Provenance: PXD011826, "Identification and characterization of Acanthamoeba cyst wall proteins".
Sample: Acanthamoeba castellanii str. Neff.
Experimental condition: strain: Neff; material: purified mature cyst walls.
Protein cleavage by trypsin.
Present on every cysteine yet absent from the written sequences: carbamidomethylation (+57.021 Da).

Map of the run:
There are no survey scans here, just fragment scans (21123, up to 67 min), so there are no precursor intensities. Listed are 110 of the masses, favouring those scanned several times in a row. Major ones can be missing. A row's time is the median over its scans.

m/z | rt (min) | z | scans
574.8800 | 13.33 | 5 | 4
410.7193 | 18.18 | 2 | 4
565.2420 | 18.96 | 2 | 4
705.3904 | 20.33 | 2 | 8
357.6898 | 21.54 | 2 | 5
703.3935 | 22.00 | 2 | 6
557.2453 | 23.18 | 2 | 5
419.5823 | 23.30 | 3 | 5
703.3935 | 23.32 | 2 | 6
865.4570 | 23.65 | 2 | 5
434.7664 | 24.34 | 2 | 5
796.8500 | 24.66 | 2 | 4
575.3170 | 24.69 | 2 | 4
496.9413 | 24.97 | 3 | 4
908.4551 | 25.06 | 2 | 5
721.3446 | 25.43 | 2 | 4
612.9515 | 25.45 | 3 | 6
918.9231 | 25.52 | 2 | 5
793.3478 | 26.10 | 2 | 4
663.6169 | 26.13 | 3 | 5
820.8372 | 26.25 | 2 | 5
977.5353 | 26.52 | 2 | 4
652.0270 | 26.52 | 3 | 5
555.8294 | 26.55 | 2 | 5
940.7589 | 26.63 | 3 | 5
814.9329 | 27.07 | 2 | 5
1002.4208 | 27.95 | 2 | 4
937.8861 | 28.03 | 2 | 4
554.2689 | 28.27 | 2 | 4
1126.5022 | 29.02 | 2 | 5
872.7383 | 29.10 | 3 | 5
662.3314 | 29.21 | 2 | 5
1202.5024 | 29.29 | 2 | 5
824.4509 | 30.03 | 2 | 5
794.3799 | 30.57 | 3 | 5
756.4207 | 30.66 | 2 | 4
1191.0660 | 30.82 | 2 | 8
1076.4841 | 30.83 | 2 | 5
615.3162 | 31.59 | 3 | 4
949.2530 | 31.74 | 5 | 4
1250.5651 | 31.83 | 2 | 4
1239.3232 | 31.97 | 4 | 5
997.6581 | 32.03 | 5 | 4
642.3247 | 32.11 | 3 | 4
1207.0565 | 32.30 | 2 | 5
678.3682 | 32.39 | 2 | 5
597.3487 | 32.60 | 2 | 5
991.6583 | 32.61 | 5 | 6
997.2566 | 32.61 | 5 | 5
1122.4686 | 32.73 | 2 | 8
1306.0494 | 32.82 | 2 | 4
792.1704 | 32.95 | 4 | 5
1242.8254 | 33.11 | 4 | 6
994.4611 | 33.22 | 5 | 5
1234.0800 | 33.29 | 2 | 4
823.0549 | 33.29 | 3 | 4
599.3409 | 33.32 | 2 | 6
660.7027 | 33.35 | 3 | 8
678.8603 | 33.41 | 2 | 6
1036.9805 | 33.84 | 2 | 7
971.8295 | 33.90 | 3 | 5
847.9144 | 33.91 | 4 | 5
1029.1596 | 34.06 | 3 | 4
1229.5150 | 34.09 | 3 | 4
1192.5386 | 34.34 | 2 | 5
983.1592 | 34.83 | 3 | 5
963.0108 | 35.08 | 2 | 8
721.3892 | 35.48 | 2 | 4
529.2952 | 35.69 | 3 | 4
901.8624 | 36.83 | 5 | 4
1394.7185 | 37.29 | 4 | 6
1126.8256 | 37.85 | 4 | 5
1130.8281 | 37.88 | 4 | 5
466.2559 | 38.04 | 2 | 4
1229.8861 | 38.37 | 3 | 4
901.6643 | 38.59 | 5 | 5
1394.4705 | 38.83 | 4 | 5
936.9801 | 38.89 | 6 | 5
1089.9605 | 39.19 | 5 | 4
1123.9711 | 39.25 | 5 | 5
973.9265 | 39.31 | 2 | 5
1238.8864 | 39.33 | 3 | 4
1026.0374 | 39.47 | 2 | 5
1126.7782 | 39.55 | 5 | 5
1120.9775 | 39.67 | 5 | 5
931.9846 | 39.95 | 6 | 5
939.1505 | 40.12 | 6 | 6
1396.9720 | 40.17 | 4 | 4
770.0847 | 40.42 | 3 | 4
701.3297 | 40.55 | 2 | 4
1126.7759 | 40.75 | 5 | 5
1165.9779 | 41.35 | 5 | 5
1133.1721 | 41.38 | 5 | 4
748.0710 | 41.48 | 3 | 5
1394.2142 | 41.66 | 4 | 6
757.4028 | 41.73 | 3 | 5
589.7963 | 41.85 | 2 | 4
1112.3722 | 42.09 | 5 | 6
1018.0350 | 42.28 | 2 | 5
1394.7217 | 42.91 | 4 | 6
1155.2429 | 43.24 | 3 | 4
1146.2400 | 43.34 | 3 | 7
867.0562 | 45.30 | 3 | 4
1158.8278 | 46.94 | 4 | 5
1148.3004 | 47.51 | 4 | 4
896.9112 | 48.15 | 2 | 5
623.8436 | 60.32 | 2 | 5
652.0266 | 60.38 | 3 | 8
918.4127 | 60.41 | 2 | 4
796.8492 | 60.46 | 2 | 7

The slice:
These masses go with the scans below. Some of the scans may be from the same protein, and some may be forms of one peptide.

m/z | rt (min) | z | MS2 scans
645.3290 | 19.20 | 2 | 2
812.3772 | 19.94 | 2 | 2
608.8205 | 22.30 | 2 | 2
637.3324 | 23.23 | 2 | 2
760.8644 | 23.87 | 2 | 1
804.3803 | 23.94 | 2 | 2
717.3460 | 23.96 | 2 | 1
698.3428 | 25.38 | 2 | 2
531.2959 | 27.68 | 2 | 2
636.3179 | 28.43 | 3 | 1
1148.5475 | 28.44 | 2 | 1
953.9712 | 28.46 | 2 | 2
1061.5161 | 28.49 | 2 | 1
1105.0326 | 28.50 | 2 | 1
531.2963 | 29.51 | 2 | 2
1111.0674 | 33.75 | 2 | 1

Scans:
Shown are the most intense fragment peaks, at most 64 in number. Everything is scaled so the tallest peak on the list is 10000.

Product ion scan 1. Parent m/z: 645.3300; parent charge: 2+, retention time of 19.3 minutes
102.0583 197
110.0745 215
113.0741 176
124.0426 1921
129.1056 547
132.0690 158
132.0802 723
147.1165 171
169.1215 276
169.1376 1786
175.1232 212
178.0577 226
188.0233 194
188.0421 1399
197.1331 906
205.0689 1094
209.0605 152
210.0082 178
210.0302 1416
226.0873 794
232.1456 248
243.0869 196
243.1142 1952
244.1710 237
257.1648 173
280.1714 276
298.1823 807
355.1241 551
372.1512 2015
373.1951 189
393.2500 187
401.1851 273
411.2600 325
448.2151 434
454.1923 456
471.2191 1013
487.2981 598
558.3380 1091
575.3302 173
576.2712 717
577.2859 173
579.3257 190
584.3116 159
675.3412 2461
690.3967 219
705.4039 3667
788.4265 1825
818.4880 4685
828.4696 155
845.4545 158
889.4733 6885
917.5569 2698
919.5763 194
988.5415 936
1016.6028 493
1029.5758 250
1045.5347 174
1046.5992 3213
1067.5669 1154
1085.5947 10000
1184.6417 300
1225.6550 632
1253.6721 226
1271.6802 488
Match: GM[+15.9949]PVTIVQSEGR
Confidence: 0.99
Peak labels: 448.2151 (y(4)); 576.2712 (y(5) +Q); 675.3412 (y(6) +V); 788.4265 (y(7) +I); 889.4733 (y(8) +T); 988.5415 (y(9) +V); 1085.5947 (y(10) +P); 401.1851 (b(4)); 411.2600 (int(PVTI))

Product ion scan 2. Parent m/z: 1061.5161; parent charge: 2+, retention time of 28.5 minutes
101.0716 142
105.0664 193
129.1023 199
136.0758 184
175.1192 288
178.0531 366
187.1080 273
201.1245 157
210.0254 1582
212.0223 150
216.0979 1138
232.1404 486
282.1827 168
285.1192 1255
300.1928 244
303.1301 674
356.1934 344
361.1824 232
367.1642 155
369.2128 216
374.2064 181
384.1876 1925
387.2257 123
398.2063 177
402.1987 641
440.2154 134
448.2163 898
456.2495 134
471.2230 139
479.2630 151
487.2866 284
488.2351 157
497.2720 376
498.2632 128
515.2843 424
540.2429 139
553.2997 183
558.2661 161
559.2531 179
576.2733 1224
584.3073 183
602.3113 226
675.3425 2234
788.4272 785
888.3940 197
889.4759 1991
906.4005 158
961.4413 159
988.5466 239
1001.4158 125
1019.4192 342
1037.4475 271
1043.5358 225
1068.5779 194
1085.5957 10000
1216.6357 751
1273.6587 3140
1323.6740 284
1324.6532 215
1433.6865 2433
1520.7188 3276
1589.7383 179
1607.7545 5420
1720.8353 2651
Relative to scan 1, this peptide measures about 832.37 Da heavier. Recurring here: that scan's y(4), y(5), y(6), y(7), y(8), y(9) and y(10).
Match: SQSVLSSCGMPVTIVQSEGR
Confidence: 0.99
Peak labels: 175.1192 (y(1) +R); 232.1404 (y(2) +G); 361.1824 (y(3) +E); 448.2163 (y(4) +S); 576.2733 (y(5) +Q); 675.3425 (y(6) +V); 788.4272 (y(7) +I); 889.4759 (y(8) +T); 988.5466 (y(9) +V); 1085.5957 (y(10) +P); 1216.6357 (y(11) +M); 1273.6587 (y(12) +G); 1433.6865 (y(13) +C); 1520.7188 (y(14) +S); 1607.7545 (y(15) +S); 1720.8353 (y(16) +L); 216.0979 (b(2) +SQ); 303.1301 (b(3) +S); 402.1987 (b(4) +V); 515.2843 (b(5) +L); 602.3113 (b(6) +S); 906.4005 (b(9) +SCG); 1037.4475 (b(10) +M); 558.2661 (y(5)-H2O); 559.2531 (y(5)-NH3); 1068.5779 (y(10)-NH3); 1589.7383 (y(15)-H2O); 285.1192 (b(3)-H2O); 384.1876 (b(4)-H2O); 497.2720 (b(5)-H2O); 584.3073 (b(6)-H2O); 888.3940 (b(9)-H2O); 374.2064 (a(4)); 487.2866 (a(5)); 187.1080 (int(SV)); 201.1245 (int(LS)); 282.1827 (int(SVL-H2O)); 300.1928 (int(SVL)); 387.2257 (int(SVLS)); 101.0716 (imm(Q))

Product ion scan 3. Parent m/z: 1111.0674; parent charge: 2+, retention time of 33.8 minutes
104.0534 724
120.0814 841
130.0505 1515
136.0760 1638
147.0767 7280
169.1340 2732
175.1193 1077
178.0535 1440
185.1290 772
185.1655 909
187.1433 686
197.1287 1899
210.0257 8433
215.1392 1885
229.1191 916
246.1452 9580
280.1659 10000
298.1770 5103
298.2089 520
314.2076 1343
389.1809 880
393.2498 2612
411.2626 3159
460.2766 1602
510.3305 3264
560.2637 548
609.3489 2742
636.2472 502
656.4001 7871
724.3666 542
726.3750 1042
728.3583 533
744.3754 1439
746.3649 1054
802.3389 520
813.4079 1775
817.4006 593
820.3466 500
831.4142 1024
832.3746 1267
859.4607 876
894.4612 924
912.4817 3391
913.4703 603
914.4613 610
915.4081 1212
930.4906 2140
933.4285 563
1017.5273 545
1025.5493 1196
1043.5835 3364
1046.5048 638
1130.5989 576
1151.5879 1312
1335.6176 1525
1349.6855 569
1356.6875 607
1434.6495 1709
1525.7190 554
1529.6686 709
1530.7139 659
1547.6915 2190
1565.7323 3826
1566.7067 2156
Match: AIIGSSSQSVLSSCGMPVTIVQ
Confidence: 0.99
Peak labels: 147.0767 (y(1) +Q); 246.1452 (y(2) +V); 460.2766 (y(4) +TI); 656.4001 (y(6) +PV); 185.1290 (b(2) +AI); 298.2089 (b(3) +I); 831.4142 (b(9)); 930.4906 (b(10) +V); 1043.5835 (b(11) +L); 1130.5989 (b(12) +S); 1565.7323 (b(16)); 130.0505 (y(1)-NH3); 229.1191 (y(2)-NH3); 726.3750 (b(8)-H2O); 813.4079 (b(9)-H2O); 912.4817 (b(10)-H2O); 913.4703 (b(10)-NH3); 169.1340 (int(PV-CO)); 187.1433 (int(TI-CO)); 197.1287 (int(PV)); 215.1392 (int(TI)); 280.1659 (int(PVT-H2O)); 298.1770 (int(PVT)); 314.2076 (int(VTI)); 411.2626 (int(PVTI)); 510.3305 (int(PVTIV)); 104.0534 (imm(M))

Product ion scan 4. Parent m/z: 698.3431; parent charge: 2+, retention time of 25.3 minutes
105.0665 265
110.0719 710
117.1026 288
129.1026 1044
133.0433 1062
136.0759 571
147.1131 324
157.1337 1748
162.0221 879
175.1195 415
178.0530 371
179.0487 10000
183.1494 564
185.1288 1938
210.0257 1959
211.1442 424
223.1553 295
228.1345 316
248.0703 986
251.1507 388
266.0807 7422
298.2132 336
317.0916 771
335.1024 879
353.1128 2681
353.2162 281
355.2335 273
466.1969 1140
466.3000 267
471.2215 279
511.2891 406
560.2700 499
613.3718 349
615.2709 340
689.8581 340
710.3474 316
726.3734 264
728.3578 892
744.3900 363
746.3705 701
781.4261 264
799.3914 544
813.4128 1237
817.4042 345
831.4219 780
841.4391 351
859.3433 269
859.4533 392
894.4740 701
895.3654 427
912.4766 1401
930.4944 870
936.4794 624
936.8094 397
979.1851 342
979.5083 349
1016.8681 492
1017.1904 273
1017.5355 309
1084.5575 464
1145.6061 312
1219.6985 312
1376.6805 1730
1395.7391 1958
Compared with scan 3, the neutral mass is about 825.45 Da lighter. Recurring here: that scan's b(2), b(3), b(9) and b(10).
Match: AIIGSSSQSVLSSC
Confidence: 0.99
Peak labels: 179.0487 (y(1) +C); 266.0807 (y(2) +S); 353.1128 (y(3) +S); 466.1969 (y(4) +L); 185.1288 (b(2) +AI); 298.2132 (b(3) +I); 355.2335 (b(4) +G); 744.3900 (b(8)); 831.4219 (b(9) +S); 930.4944 (b(10) +V); 248.0703 (y(2)-H2O); 335.1024 (y(3)-H2O); 511.2891 (b(6)-H2O); 726.3734 (b(8)-H2O); 813.4128 (b(9)-H2O); 912.4766 (b(10)-H2O); 157.1337 (a(2)); 133.0433 (imm(C(cam)))

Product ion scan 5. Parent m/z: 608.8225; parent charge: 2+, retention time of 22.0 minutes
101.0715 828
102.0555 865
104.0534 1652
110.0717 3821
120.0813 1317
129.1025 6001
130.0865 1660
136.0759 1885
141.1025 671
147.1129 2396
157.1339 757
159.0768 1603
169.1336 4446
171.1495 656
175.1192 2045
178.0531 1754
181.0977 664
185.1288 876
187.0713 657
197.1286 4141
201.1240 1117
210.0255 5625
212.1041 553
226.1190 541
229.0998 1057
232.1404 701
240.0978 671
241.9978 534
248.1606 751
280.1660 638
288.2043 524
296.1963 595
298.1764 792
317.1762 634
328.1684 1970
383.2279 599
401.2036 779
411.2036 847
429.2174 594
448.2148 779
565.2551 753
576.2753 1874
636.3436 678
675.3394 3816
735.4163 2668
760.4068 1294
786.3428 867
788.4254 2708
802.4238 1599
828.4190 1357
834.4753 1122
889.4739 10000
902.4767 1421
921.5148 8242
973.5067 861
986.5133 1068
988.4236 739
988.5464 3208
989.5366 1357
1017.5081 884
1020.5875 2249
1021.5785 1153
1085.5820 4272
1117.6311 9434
Against scan 2, this peptide measures about 905.39 Da lighter. Shared peaks include scan 2's y(2), y(4), y(5), y(6), y(7), y(8), y(9) and y(10).
Match: MPVTIVQSEGR
Confidence: 0.99
Peak labels: 175.1192 (y(1) +R); 232.1404 (y(2) +G); 448.2148 (y(4) +SE); 576.2753 (y(5) +Q); 675.3394 (y(6) +V); 788.4254 (y(7) +I); 889.4739 (y(8) +T); 988.5464 (y(9) +V); 1085.5820 (y(10) +P); 229.0998 (b(2) +MP); 328.1684 (b(3) +V); 429.2174 (b(4) +T); 411.2036 (b(4)-H2O); 280.1660 (int(PVT-H2O)); 298.1764 (int(PVT)); 101.0715 (imm(Q)); 102.0555 (imm(E)); 104.0534 (imm(M))

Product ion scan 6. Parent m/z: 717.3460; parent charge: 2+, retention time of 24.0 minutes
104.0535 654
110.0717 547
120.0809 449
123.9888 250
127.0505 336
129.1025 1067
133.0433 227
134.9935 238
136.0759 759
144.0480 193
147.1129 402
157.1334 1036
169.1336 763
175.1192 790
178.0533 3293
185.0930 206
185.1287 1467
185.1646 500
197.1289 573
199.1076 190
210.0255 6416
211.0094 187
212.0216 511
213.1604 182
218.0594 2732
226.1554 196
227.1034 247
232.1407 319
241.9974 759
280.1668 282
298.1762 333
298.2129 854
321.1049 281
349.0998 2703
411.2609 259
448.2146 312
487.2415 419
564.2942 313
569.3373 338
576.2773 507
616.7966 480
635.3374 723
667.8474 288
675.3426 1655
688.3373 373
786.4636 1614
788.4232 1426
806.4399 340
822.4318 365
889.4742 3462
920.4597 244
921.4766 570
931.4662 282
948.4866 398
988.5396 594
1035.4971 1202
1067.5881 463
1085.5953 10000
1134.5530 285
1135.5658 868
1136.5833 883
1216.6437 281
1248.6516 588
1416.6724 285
Relative to scan 5, this peptide measures about 217.05 Da heavier. Recurring here: that scan's y(2), y(4), y(5), y(6), y(7), y(8), y(9) and y(10).
Match: CGMPVTIVQSEGR
Confidence: 0.99
Peak labels: 175.1192 (y(1) +R); 232.1407 (y(2) +G); 448.2146 (y(4) +SE); 576.2773 (y(5) +Q); 675.3426 (y(6) +V); 788.4232 (y(7) +I); 889.4742 (y(8) +T); 988.5396 (y(9) +V); 1085.5953 (y(10) +P); 1216.6437 (y(11) +M); 218.0594 (b(2) +CG); 349.0998 (b(3) +M); 1067.5881 (y(10)-H2O); 133.0433 (a(1)); 321.1049 (a(3)); 169.1336 (int(PV-CO)); 185.1646 (int(IV-CO)); 197.1289 (int(PV)); 213.1604 (int(IV)); 280.1668 (int(PVT-H2O)); 298.1762 (int(PVT)); 411.2609 (int(PVTI)); 104.0535 (imm(M))

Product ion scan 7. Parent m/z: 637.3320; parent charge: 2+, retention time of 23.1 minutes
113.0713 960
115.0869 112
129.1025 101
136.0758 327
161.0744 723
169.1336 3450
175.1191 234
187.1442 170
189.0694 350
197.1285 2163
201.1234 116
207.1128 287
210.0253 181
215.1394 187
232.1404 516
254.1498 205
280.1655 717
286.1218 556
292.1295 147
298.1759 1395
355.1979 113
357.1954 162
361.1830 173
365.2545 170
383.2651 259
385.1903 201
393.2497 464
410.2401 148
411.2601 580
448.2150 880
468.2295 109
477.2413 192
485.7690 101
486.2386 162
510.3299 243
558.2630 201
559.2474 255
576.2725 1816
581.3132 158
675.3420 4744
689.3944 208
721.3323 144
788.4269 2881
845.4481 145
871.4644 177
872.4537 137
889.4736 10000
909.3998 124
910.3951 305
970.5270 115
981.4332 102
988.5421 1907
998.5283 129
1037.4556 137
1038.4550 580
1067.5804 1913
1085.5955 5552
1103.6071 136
Relative to scan 1, this peptide measures about 16.00 Da lighter. The peaks in common include that scan's y(4), y(5), y(6), y(7), y(8), y(9) and y(10). Moved by the same mass: scan 1's b(4) to 385.1903.
Match: GMPVTIVQSEGR
Confidence: 0.99
Peak labels: 175.1191 (y(1) +R); 232.1404 (y(2) +G); 361.1830 (y(3) +E); 448.2150 (y(4) +S); 576.2725 (y(5) +Q); 675.3420 (y(6) +V); 788.4269 (y(7) +I); 889.4736 (y(8) +T); 988.5421 (y(9) +V); 1085.5955 (y(10) +P); 189.0694 (b(2) +GM); 286.1218 (b(3) +P); 385.1903 (b(4) +V); 486.2386 (b(5) +T); 558.2630 (y(5)-H2O); 559.2474 (y(5)-NH3); 871.4644 (y(8)-H2O); 872.4537 (y(8)-NH3); 970.5270 (y(9)-H2O); 485.7690 (y(9)-H2O^2); 1067.5804 (y(10)-H2O); 468.2295 (b(5)-H2O); 581.3132 (b(6)-H2O); 161.0744 (a(2)); 357.1954 (a(4)); 169.1336 (int(PV-CO)); 187.1442 (int(TI-CO)); 197.1285 (int(PV)); 201.1234 (int(VT)); 215.1394 (int(TI)); 280.1655 (int(PVT-H2O)); 298.1759 (int(PVT)); 411.2601 (int(PVTI)); 510.3299 (int(PVTIV))

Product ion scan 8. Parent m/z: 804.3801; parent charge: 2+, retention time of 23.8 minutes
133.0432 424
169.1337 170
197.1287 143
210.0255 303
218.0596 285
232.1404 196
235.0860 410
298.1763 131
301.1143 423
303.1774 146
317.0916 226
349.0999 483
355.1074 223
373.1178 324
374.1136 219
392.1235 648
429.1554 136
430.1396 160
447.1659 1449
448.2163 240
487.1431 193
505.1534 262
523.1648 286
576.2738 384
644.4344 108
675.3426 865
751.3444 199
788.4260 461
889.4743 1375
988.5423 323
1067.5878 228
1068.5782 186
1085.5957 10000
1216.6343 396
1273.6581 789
Relative to scan 6, the neutral mass is about 174.07 Da heavier. Recurring here: that scan's y(4), y(5), y(6), y(7), y(8), y(9), y(10) and y(11). Shifted by that mass: scan 6's b(2) to 392.1235 (b(4) here), b(3) to 523.1648 (b(5) here).
Match: SSCGMPVTIVQSEGR
Confidence: 0.99
Peak labels: 232.1404 (y(2) +GR); 448.2163 (y(4) +SE); 576.2738 (y(5) +Q); 675.3426 (y(6) +V); 788.4260 (y(7) +I); 889.4743 (y(8) +T); 988.5423 (y(9) +V); 1085.5957 (y(10) +P); 1216.6343 (y(11) +M); 1273.6581 (y(12) +G); 392.1235 (b(4)); 523.1648 (b(5) +M); 1067.5878 (y(10)-H2O); 1068.5782 (y(10)-NH3); 317.0916 (b(3)-H2O); 374.1136 (b(4)-H2O); 505.1534 (b(5)-H2O); 169.1337 (int(PV-CO)); 197.1287 (int(PV)); 218.0596 (int(CG)); 298.1763 (int(PVT)); 349.0999 (int(CGM)); 133.0432 (imm(C(cam)))

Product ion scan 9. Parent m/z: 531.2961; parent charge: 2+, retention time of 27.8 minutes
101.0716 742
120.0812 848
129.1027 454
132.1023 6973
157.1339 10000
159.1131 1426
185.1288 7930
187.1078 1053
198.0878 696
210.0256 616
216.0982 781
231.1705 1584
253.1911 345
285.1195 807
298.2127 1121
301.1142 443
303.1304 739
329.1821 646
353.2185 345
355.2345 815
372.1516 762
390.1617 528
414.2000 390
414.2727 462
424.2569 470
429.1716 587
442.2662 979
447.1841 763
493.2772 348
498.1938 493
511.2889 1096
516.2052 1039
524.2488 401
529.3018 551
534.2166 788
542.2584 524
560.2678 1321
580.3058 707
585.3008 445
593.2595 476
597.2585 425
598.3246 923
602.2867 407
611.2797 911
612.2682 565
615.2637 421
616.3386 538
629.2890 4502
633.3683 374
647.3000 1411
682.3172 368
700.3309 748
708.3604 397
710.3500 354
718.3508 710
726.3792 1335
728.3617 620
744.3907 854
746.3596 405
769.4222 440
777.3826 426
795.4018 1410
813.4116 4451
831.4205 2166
Against scan 4, this peptide measures about 334.09 Da lighter. Shared peaks include scan 4's b(2), b(3), b(4), b(8) and b(9). Shifted by that mass: scan 4's y(4) to 132.1023 (y(1) here).
Match: AIIGSSSQSVL
Confidence: 0.99
Peak labels: 132.1023 (y(1) +L); 231.1705 (y(2) +V); 185.1288 (b(2) +AI); 298.2127 (b(3) +I); 355.2345 (b(4) +G); 442.2662 (b(5) +S); 529.3018 (b(6) +S); 744.3907 (b(8) +SQ); 831.4205 (b(9) +S); 424.2569 (b(5)-H2O); 511.2889 (b(6)-H2O); 598.3246 (b(7)-H2O); 726.3792 (b(8)-H2O); 813.4116 (b(9)-H2O); 157.1339 (a(2)); 414.2727 (a(5)); 159.1131 (int(SV-CO)); 187.1078 (int(SV)); 198.0878 (int(SQ-H2O)); 216.0982 (int(SQ)); 285.1195 (int(SSQ-H2O)); 303.1304 (int(SSQ)); 390.1617 (int(SSSQ)); 101.0716 (imm(Q))

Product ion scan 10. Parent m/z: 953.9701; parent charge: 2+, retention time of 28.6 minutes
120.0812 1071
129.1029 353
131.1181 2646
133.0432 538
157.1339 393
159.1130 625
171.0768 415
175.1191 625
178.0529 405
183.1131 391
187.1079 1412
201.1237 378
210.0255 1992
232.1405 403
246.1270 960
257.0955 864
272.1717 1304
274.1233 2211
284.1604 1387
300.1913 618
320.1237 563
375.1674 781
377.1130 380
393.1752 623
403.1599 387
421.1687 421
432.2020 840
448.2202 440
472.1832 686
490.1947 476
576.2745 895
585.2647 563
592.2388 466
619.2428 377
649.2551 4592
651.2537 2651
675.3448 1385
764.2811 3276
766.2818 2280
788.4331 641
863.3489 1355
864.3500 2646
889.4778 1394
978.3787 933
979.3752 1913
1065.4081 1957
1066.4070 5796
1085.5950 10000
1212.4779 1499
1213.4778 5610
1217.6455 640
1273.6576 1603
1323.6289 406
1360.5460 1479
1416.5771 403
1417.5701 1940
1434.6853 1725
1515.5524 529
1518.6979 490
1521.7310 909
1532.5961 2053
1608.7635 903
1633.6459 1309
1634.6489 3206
Compared with scan 2, this peptide measures about 215.09 Da lighter. Recurring here: that scan's y(2), y(4), y(5), y(6), y(7), y(8), y(10) and y(12). Moved by the same mass: scan 2's b(4) to 187.1079 (b(2) here), b(5) to 300.1913 (b(3) here).
Match: SVLSSCGMPVTIVQSEGR
Confidence: 0.99
Peak labels: 175.1191 (y(1) +R); 232.1405 (y(2) +G); 448.2202 (y(4) +SE); 576.2745 (y(5) +Q); 675.3448 (y(6) +V); 788.4331 (y(7) +I); 889.4778 (y(8) +T); 1085.5950 (y(10) +PV); 1273.6576 (y(12) +GM); 187.1079 (b(2) +SV); 300.1913 (b(3) +L); 159.1130 (a(2)); 133.0432 (imm(C(cam)))

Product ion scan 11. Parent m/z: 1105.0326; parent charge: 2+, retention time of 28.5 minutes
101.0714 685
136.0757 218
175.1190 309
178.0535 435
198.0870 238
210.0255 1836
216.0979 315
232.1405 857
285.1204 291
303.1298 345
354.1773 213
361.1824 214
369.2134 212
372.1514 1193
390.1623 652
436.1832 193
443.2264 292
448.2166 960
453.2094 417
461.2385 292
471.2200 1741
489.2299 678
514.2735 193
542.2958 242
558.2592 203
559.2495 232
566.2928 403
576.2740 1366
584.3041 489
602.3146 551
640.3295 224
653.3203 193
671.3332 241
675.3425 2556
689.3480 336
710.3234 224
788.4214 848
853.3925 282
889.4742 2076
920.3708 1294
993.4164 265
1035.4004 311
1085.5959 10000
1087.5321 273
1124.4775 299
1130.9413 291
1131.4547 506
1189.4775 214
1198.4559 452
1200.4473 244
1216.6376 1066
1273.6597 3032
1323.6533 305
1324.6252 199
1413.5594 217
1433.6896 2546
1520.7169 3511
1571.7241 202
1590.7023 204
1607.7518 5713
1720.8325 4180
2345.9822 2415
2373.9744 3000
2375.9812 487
Against scan 2, the neutral mass is about 87.03 Da heavier. The peaks in common include that scan's y(8), y(10), y(11), y(12), y(13), y(14), y(15) and y(16). Shifted by that mass: that scan's b(2) to 303.1298 (b(3) here), b(3) to 390.1623 (b(4) here), b(4) to 489.2299 (b(5) here), b(5) to 602.3146 (b(6) here), b(6) to 689.3480 (b(7) here).
Match: SSQSVLSSCGMPVTIVQSEGR
Confidence: 0.98
Peak labels: 175.1190 (y(1) +R); 232.1405 (y(2) +G); 361.1824 (y(3) +E); 448.2166 (y(4) +S); 576.2740 (y(5) +Q); 675.3425 (y(6) +V); 788.4214 (y(7) +I); 889.4742 (y(8) +T); 1085.5959 (y(10) +PV); 1216.6376 (y(11) +M); 1273.6597 (y(12) +G); 1433.6896 (y(13) +C); 1520.7169 (y(14) +S); 1607.7518 (y(15) +S); 1720.8325 (y(16) +L); 303.1298 (b(3) +SSQ); 390.1623 (b(4) +S); 489.2299 (b(5) +V); 602.3146 (b(6) +L); 689.3480 (b(7) +S); 1124.4775 (b(11)); 558.2592 (y(5)-H2O); 559.2495 (y(5)-NH3); 285.1204 (b(3)-H2O); 372.1514 (b(4)-H2O); 471.2200 (b(5)-H2O); 584.3041 (b(6)-H2O); 671.3332 (b(7)-H2O); 461.2385 (a(5)); 198.0870 (int(SQ-H2O)); 216.0979 (int(SQ)); 101.0714 (imm(Q))

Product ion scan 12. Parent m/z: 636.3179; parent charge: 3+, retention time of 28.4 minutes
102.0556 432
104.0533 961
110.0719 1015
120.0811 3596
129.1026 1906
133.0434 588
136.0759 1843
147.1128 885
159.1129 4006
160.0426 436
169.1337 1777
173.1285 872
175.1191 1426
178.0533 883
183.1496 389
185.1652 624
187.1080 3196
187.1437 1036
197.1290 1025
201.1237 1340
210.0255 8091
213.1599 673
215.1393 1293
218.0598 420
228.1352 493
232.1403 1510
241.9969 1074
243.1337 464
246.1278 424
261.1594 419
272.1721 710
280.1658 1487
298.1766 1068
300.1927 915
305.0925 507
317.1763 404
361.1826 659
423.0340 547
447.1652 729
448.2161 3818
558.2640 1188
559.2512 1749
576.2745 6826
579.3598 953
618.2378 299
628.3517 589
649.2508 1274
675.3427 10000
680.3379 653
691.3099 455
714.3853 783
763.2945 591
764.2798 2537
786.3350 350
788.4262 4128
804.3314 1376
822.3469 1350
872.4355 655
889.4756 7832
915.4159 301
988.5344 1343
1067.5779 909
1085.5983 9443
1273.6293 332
The same neutral mass as scan 10, in a different charge state and at about the same time. The peaks in common include scan 10's y(1), y(2), y(4), y(5), y(6), y(7), y(8) and y(10).
Match: SVLSSCGMPVTIVQSEGR
Confidence: 0.99
Peak labels: 175.1191 (y(1) +R); 232.1403 (y(2) +G); 361.1826 (y(3) +E); 448.2161 (y(4) +S); 576.2745 (y(5) +Q); 675.3427 (y(6) +V); 788.4262 (y(7) +I); 889.4756 (y(8) +T); 988.5344 (y(9) +V); 1085.5983 (y(10) +P); 187.1080 (b(2) +SV); 300.1927 (b(3) +L); 691.3099 (b(7)); 822.3469 (b(8) +M); 558.2640 (y(5)-H2O); 559.2512 (y(5)-NH3); 1067.5779 (y(10)-H2O); 804.3314 (b(8)-H2O); 159.1129 (a(2)); 169.1337 (int(PV-CO)); 173.1285 (int(LS-CO)); 185.1652 (int(VL-CO)); 187.1437 (int(TI-CO)); 197.1290 (int(PV)); 201.1237 (int(LS)); 213.1599 (int(VL)); 215.1393 (int(TI)); 218.0598 (int(CG)); 228.1352 (int(VQ)); 280.1658 (int(PVT-H2O)); 298.1766 (int(PVT)); 305.0925 (int(SCG)); 102.0556 (imm(E)); 104.0533 (imm(M)); 133.0434 (imm(C(cam)))

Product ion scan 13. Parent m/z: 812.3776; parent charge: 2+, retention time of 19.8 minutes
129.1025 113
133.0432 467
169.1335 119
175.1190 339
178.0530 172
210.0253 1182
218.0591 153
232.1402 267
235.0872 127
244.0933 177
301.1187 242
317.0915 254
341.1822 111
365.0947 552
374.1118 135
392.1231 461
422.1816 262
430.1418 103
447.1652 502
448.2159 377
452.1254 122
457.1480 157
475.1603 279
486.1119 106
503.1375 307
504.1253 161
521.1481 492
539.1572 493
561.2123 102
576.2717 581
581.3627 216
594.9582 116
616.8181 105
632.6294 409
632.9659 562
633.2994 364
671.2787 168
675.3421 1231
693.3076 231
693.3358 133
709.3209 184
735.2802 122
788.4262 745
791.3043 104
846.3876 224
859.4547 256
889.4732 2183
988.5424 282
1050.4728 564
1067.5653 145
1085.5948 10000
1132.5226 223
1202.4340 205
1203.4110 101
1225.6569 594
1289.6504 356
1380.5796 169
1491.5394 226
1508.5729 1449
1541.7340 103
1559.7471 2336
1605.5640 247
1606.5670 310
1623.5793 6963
Relative to scan 8, this peptide measures about 16.00 Da heavier. The peaks in common include that scan's y(2), y(4), y(5), y(6), y(7), y(8), y(9) and y(10). Shifted by that mass: scan 8's b(5) to 539.1572, y(12) to 1289.6504.
Match: SSCGM[+15.9949]PVTIVQSEGR
Confidence: 0.99
Peak labels: 175.1190 (y(1) +R); 232.1402 (y(2) +G); 448.2159 (y(4) +SE); 576.2717 (y(5) +Q); 675.3421 (y(6) +V); 788.4262 (y(7) +I); 889.4732 (y(8) +T); 988.5424 (y(9) +V); 1085.5948 (y(10) +P); 616.8181 (y(11)^2 +M[+15.9949]); 1289.6504 (y(12) +G); 392.1231 (b(4)); 539.1572 (b(5) +M[+15.9949]); 735.2802 (b(7) +PV); 1225.6569 (y(12)-CH4SO); 317.0915 (b(3)-H2O); 374.1118 (b(4)-H2O); 475.1603 (b(5)-CH4SO); 521.1481 (b(5)-H2O); 671.2787 (b(7)-CH4SO); 218.0591 (int(CG)); 365.0947 (int(CGM[+15.9949])); 452.1254 (int(SCGM[+15.9949])); 133.0432 (imm(C(cam)))

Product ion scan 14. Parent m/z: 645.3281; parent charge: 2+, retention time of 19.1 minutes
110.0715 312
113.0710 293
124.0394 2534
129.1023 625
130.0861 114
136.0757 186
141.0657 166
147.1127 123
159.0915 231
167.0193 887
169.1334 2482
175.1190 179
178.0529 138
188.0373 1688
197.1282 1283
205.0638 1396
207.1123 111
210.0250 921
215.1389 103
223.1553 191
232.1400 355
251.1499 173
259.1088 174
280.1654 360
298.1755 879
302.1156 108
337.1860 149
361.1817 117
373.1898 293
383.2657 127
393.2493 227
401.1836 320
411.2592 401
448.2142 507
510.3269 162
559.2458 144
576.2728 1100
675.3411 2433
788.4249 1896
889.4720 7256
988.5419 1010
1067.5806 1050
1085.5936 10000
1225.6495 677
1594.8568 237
The same precursor as scan 1 and at about the same time. The peaks in common include scan 1's b(4), y(4), y(5), y(6), y(7), y(8), y(9) and y(10).
Match: GM[+15.9949]PVTIVQSEGR
Confidence: 0.99
Peak labels: 175.1190 (y(1) +R); 232.1400 (y(2) +G); 361.1817 (y(3) +E); 448.2142 (y(4) +S); 576.2728 (y(5) +Q); 675.3411 (y(6) +V); 788.4249 (y(7) +I); 889.4720 (y(8) +T); 988.5419 (y(9) +V); 1085.5936 (y(10) +P); 205.0638 (b(2) +GM[+15.9949]); 302.1156 (b(3) +P); 401.1836 (b(4) +V); 559.2458 (y(5)-NH3); 1067.5806 (y(10)-H2O); 141.0657 (b(2)-CH4SO); 337.1860 (b(4)-CH4SO); 373.1898 (a(4)); 169.1334 (int(PV-CO)); 197.1282 (int(PV)); 215.1389 (int(TI)); 280.1654 (int(PVT-H2O)); 298.1755 (int(PVT)); 411.2592 (int(PVTI)); 510.3269 (int(PVTIV))

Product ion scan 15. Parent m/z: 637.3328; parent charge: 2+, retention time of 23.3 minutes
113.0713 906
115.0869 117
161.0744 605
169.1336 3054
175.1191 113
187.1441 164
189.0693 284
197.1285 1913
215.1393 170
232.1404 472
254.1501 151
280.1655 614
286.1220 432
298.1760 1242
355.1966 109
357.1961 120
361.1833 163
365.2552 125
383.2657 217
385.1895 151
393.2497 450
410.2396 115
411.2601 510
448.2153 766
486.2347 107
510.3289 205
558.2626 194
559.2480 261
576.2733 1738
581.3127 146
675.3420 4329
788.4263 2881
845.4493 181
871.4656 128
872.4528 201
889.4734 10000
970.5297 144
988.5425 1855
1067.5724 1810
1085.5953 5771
Same precursor as scan 7 and at about the same time. The peaks in common include scan 7's y(3), y(4), y(5), y(6), y(7), y(8), y(9) and y(10).
Match: GMPVTIVQSEGR
Confidence: 0.99
Peak labels: 175.1191 (y(1) +R); 232.1404 (y(2) +G); 361.1833 (y(3) +E); 448.2153 (y(4) +S); 576.2733 (y(5) +Q); 675.3420 (y(6) +V); 788.4263 (y(7) +I); 889.4734 (y(8) +T); 988.5425 (y(9) +V); 1085.5953 (y(10) +P); 189.0693 (b(2) +GM); 286.1220 (b(3) +P); 385.1895 (b(4) +V); 486.2347 (b(5) +T); 558.2626 (y(5)-H2O); 559.2480 (y(5)-NH3); 871.4656 (y(8)-H2O); 872.4528 (y(8)-NH3); 970.5297 (y(9)-H2O); 581.3127 (b(6)-H2O); 161.0744 (a(2)); 357.1961 (a(4)); 169.1336 (int(PV-CO)); 187.1441 (int(TI-CO)); 197.1285 (int(PV)); 215.1393 (int(TI)); 280.1655 (int(PVT-H2O)); 298.1760 (int(PVT)); 411.2601 (int(PVTI)); 510.3289 (int(PVTIV))

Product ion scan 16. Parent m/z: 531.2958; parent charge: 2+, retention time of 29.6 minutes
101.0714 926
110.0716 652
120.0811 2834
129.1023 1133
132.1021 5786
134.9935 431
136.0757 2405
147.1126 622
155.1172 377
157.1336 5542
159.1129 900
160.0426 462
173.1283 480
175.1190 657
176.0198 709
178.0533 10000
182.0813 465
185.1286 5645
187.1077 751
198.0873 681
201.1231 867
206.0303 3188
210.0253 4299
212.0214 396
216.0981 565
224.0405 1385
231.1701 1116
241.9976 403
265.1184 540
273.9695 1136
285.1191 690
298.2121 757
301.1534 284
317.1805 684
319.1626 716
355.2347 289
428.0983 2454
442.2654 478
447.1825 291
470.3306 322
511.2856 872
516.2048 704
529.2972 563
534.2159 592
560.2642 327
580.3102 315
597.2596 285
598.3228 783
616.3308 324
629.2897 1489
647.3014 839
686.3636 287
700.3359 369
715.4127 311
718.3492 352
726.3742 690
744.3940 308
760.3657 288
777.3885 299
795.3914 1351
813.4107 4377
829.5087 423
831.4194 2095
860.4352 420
The same precursor as scan 9, but 2 min later. Recurring here: scan 9's b(3), b(4), b(5), b(6), b(8), b(9), y(1) and y(2).
Match: AIIGSSSQSVL
Confidence: 0.99
Peak labels: 132.1021 (y(1) +L); 231.1701 (y(2) +V); 185.1286 (b(2) +AI); 298.2121 (b(3) +I); 355.2347 (b(4) +G); 442.2654 (b(5) +S); 529.2972 (b(6) +S); 616.3308 (b(7) +S); 744.3940 (b(8) +Q); 831.4194 (b(9) +S); 860.4352 (y(9)-NH3); 511.2856 (b(6)-H2O); 598.3228 (b(7)-H2O); 726.3742 (b(8)-H2O); 813.4107 (b(9)-H2O); 157.1336 (a(2)); 101.0714 (imm(Q))

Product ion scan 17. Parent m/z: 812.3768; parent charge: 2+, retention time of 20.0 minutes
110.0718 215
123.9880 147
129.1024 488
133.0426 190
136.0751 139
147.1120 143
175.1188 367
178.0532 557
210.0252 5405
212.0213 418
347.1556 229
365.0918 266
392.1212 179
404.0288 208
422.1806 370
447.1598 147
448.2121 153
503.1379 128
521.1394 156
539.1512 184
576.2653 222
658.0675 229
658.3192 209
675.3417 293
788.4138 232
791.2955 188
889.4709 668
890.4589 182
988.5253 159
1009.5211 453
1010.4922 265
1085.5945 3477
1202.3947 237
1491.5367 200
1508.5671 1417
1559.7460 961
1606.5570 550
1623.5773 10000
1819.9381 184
Same precursor as scan 13 and at about the same time. The peaks in common include scan 13's y(1), y(4), y(5), y(6), y(7), y(8), y(9) and y(10).
Match: SSCGM[+15.9949]PVTIVQSEGR
Confidence: 0.99
Peak labels: 175.1188 (y(1) +R); 448.2121 (y(4) +SEG); 576.2653 (y(5) +Q); 675.3417 (y(6) +V); 788.4138 (y(7) +I); 889.4709 (y(8) +T); 988.5253 (y(9) +V); 1085.5945 (y(10) +P); 392.1212 (b(4)); 539.1512 (b(5) +M[+15.9949]); 658.3192 (y(6)-NH3); 521.1394 (b(5)-H2O); 365.0918 (int(CGM[+15.9949])); 133.0426 (imm(C(cam)))

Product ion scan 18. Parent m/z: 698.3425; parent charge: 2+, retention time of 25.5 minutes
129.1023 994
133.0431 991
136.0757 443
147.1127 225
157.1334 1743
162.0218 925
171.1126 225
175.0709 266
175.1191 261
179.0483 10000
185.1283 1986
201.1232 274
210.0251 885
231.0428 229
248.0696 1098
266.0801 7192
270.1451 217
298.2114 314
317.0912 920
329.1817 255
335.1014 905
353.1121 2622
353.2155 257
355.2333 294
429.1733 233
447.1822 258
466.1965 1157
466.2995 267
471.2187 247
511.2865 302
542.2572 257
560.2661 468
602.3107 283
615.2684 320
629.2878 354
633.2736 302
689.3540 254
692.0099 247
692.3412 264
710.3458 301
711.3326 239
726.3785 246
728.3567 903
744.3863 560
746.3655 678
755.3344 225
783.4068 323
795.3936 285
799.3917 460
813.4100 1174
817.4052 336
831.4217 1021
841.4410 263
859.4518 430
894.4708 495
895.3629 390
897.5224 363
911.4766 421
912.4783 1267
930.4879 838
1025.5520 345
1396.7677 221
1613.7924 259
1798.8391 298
Same precursor as scan 4 and at about the same time. The peaks in common include scan 4's b(4), b(8), b(9), b(10), y(1), y(2), y(3) and y(4).
Match: AIIGSSSQSVLSSC
Confidence: 0.99
Peak labels: 179.0483 (y(1) +C); 266.0801 (y(2) +S); 353.1121 (y(3) +S); 466.1965 (y(4) +L); 185.1283 (b(2) +AI); 298.2114 (b(3) +I); 355.2333 (b(4) +G); 744.3863 (b(8)); 831.4217 (b(9) +S); 930.4879 (b(10) +V); 248.0696 (y(2)-H2O); 335.1014 (y(3)-H2O); 511.2865 (b(6)-H2O); 726.3785 (b(8)-H2O); 813.4100 (b(9)-H2O); 912.4783 (b(10)-H2O); 1025.5520 (b(11)-H2O); 157.1334 (a(2)); 171.1126 (int(IG)); 175.0709 (int(SS)); 201.1232 (int(LS)); 133.0431 (imm(C(cam)))

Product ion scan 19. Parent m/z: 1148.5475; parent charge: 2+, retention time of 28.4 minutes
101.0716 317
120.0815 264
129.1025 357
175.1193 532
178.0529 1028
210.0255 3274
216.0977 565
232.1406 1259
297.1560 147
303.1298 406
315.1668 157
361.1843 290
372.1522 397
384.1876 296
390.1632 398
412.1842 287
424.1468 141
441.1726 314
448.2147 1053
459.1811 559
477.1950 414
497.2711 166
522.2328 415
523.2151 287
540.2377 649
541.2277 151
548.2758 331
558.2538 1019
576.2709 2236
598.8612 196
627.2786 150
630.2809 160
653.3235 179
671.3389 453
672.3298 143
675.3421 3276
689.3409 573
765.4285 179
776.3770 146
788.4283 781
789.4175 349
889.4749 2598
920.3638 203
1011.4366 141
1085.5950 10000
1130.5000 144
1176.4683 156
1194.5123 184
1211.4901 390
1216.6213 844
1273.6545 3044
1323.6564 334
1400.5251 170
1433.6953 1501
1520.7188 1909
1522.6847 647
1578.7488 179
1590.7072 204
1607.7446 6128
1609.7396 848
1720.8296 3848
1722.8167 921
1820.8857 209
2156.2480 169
Against scan 11, the neutral mass is about 87.03 Da heavier. Shared peaks include scan 11's y(7), y(8), y(10), y(11), y(12), y(13), y(14) and y(15). Shifted by that mass: that scan's b(3) to 390.1632 (b(4) here), b(4) to 477.1950 (b(5) here), b(5) to 576.2709 (b(6) here), b(6) to 689.3409 (b(7) here), b(7) to 776.3770 (b(8) here).
Match: SSSQSVLSSCGMPVTIVQSEGR
Confidence: 0.99
Peak labels: 175.1193 (y(1) +R); 232.1406 (y(2) +G); 361.1843 (y(3) +E); 448.2147 (y(4) +S); 675.3421 (y(6) +VQ); 788.4283 (y(7) +I); 889.4749 (y(8) +T); 1085.5950 (y(10) +PV); 1216.6213 (y(11) +M); 1273.6545 (y(12) +G); 1433.6953 (y(13) +C); 1520.7188 (y(14) +S); 1607.7446 (y(15) +S); 390.1632 (b(4)); 477.1950 (b(5) +S); 576.2709 (b(6) +V); 689.3409 (b(7) +L); 776.3770 (b(8) +S); 1211.4901 (b(12)); 1720.8296 (b(17)); 1590.7072 (y(15)-NH3); 372.1522 (b(4)-H2O); 459.1811 (b(5)-H2O); 558.2538 (b(6)-H2O); 671.3389 (b(7)-H2O); 672.3298 (b(7)-NH3); 216.0977 (int(SQ)); 297.1560 (int(QSV-H2O)); 303.1298 (int(SSQ)); 315.1668 (int(QSV)); 101.0716 (imm(Q))

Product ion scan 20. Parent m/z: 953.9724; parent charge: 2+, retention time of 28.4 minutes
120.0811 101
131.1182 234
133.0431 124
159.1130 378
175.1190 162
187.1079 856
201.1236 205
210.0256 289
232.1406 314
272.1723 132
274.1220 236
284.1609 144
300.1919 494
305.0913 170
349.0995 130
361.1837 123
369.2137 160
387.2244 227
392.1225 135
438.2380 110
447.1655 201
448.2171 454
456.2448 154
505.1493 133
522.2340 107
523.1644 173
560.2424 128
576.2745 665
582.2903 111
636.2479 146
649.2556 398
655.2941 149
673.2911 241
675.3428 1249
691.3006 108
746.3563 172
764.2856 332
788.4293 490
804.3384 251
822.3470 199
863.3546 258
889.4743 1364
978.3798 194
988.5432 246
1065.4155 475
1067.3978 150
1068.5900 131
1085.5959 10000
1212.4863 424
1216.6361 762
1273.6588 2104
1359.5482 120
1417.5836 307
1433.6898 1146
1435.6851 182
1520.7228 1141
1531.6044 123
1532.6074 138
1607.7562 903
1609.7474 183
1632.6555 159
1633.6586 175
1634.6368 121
The same neutral mass as scan 12, at another charge and at about the same time. Shared peaks include that scan's y(3), y(4), y(5), y(6), y(7), y(8), y(9) and y(10).
Match: SVLSSCGMPVTIVQSEGR
Confidence: 0.99
Peak labels: 175.1190 (y(1) +R); 232.1406 (y(2) +G); 361.1837 (y(3) +E); 448.2171 (y(4) +S); 576.2745 (y(5) +Q); 675.3428 (y(6) +V); 788.4293 (y(7) +I); 889.4743 (y(8) +T); 988.5432 (y(9) +V); 1085.5959 (y(10) +P); 1216.6361 (y(11) +M); 1273.6588 (y(12) +G); 1433.6898 (y(13) +C); 1520.7228 (y(14) +S); 1607.7562 (y(15) +S); 187.1079 (b(2) +SV); 300.1919 (b(3) +L); 387.2244 (b(4) +S); 822.3470 (b(8)); 369.2137 (b(4)-H2O); 456.2448 (b(5)-H2O); 804.3384 (b(8)-H2O); 159.1130 (a(2)); 201.1236 (int(LS)); 305.0913 (int(SCG)); 349.0995 (int(CGM)); 392.1225 (int(SSCG)); 133.0431 (imm(C(cam)))

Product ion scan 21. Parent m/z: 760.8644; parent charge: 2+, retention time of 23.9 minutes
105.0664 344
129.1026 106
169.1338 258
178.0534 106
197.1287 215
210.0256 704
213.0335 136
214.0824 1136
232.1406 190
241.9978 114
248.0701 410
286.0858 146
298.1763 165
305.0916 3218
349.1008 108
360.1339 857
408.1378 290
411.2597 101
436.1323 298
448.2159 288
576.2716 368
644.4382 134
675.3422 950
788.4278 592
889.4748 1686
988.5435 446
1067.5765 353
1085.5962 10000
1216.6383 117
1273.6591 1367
Against scan 8, the neutral mass is about 87.03 Da lighter. Recurring here: scan 8's y(5), y(6), y(7), y(8), y(9), y(10), y(11) and y(12). Shifted by that mass: that scan's b(4) to 305.0916 (b(3) here), b(5) to 436.1323 (b(4) here).
Match: SCGMPVTIVQSEGR
Confidence: 0.99
Peak labels: 232.1406 (y(2) +GR); 448.2159 (y(4) +SE); 576.2716 (y(5) +Q); 675.3422 (y(6) +V); 788.4278 (y(7) +I); 889.4748 (y(8) +T); 988.5435 (y(9) +V); 1085.5962 (y(10) +P); 1216.6383 (y(11) +M); 1273.6591 (y(12) +G); 248.0701 (b(2) +SC); 305.0916 (b(3) +G); 436.1323 (b(4) +M); 1067.5765 (y(10)-H2O); 408.1378 (a(4)); 169.1338 (int(PV-CO)); 197.1287 (int(PV)); 298.1763 (int(PVT)); 349.1008 (int(CGM)); 411.2597 (int(PVTI))

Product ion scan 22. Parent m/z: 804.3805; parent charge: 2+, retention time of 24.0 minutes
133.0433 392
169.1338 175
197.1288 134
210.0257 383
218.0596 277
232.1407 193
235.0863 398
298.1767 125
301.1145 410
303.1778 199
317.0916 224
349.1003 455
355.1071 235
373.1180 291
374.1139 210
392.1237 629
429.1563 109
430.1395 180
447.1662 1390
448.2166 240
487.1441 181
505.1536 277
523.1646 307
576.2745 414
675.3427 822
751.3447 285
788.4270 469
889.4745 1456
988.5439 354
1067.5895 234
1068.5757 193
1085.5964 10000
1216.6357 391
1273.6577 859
Same precursor as scan 8 and at about the same time. The peaks in common include that scan's y(5), y(6), y(7), y(8), y(9), y(10), y(11) and y(12).
Match: SSCGMPVTIVQSEGR
Confidence: 0.99
Peak labels: 232.1407 (y(2) +GR); 448.2166 (y(4) +SE); 576.2745 (y(5) +Q); 675.3427 (y(6) +V); 788.4270 (y(7) +I); 889.4745 (y(8) +T); 988.5439 (y(9) +V); 1085.5964 (y(10) +P); 1216.6357 (y(11) +M); 1273.6577 (y(12) +G); 392.1237 (b(4)); 523.1646 (b(5) +M); 1067.5895 (y(10)-H2O); 1068.5757 (y(10)-NH3); 317.0916 (b(3)-H2O); 374.1139 (b(4)-H2O); 505.1536 (b(5)-H2O); 169.1338 (int(PV-CO)); 197.1288 (int(PV)); 218.0596 (int(CG)); 298.1767 (int(PVT)); 349.1003 (int(CGM)); 133.0433 (imm(C(cam)))

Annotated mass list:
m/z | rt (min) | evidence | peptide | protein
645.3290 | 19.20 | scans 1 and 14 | GM[+15.9949]PVTIVQSEGR | Cyst specific protein CSP 21, putative (L8HFK9)
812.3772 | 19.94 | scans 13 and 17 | SSCGM[+15.9949]PVTIVQSEGR | Cyst specific protein CSP 21, putative (L8HFK9)
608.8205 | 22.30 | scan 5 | MPVTIVQSEGR | Cyst specific protein CSP 21, putative (L8HFK9)
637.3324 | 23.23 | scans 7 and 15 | GMPVTIVQSEGR | Cyst specific protein CSP 21, putative (L8HFK9)
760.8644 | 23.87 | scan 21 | SCGMPVTIVQSEGR | Cyst specific protein CSP 21, putative (L8HFK9)
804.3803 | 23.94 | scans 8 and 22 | SSCGMPVTIVQSEGR | Cyst specific protein CSP 21, putative (L8HFK9)
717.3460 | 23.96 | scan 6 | CGMPVTIVQSEGR | Cyst specific protein CSP 21, putative (L8HFK9)
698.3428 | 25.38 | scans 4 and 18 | AIIGSSSQSVLSSC | Cyst specific protein CSP 21, putative (L8HFK9)
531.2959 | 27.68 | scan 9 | AIIGSSSQSVL | Cyst specific protein CSP 21, putative (L8HFK9)
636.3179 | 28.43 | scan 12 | SVLSSCGMPVTIVQSEGR | Cyst specific protein CSP 21, putative (L8HFK9)
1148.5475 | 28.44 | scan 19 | SSSQSVLSSCGMPVTIVQSEGR | Cyst specific protein CSP 21, putative (L8HFK9)
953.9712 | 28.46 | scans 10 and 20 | SVLSSCGMPVTIVQSEGR | Cyst specific protein CSP 21, putative (L8HFK9)
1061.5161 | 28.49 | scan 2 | SQSVLSSCGMPVTIVQSEGR | Cyst specific protein CSP 21, putative (L8HFK9)
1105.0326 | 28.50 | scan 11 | SSQSVLSSCGMPVTIVQSEGR | Cyst specific protein CSP 21, putative (L8HFK9)
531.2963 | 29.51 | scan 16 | AIIGSSSQSVL | Cyst specific protein CSP 21, putative (L8HFK9)
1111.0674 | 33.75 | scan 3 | AIIGSSSQSVLSSCGMPVTIVQ | Cyst specific protein CSP 21, putative (L8HFK9)

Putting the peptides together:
- Scans 1, 2, 3, 4, 5, 6, 7, 8, 9, 10, 11, 12, 13, 14, 15, 16, 17, 18, 19, 20, 21 and 22: 12 peptides of Cyst specific protein CSP 21, putative (ACA1_075240, L8HFK9). These scans cover residues 145-170 of its 175 residues.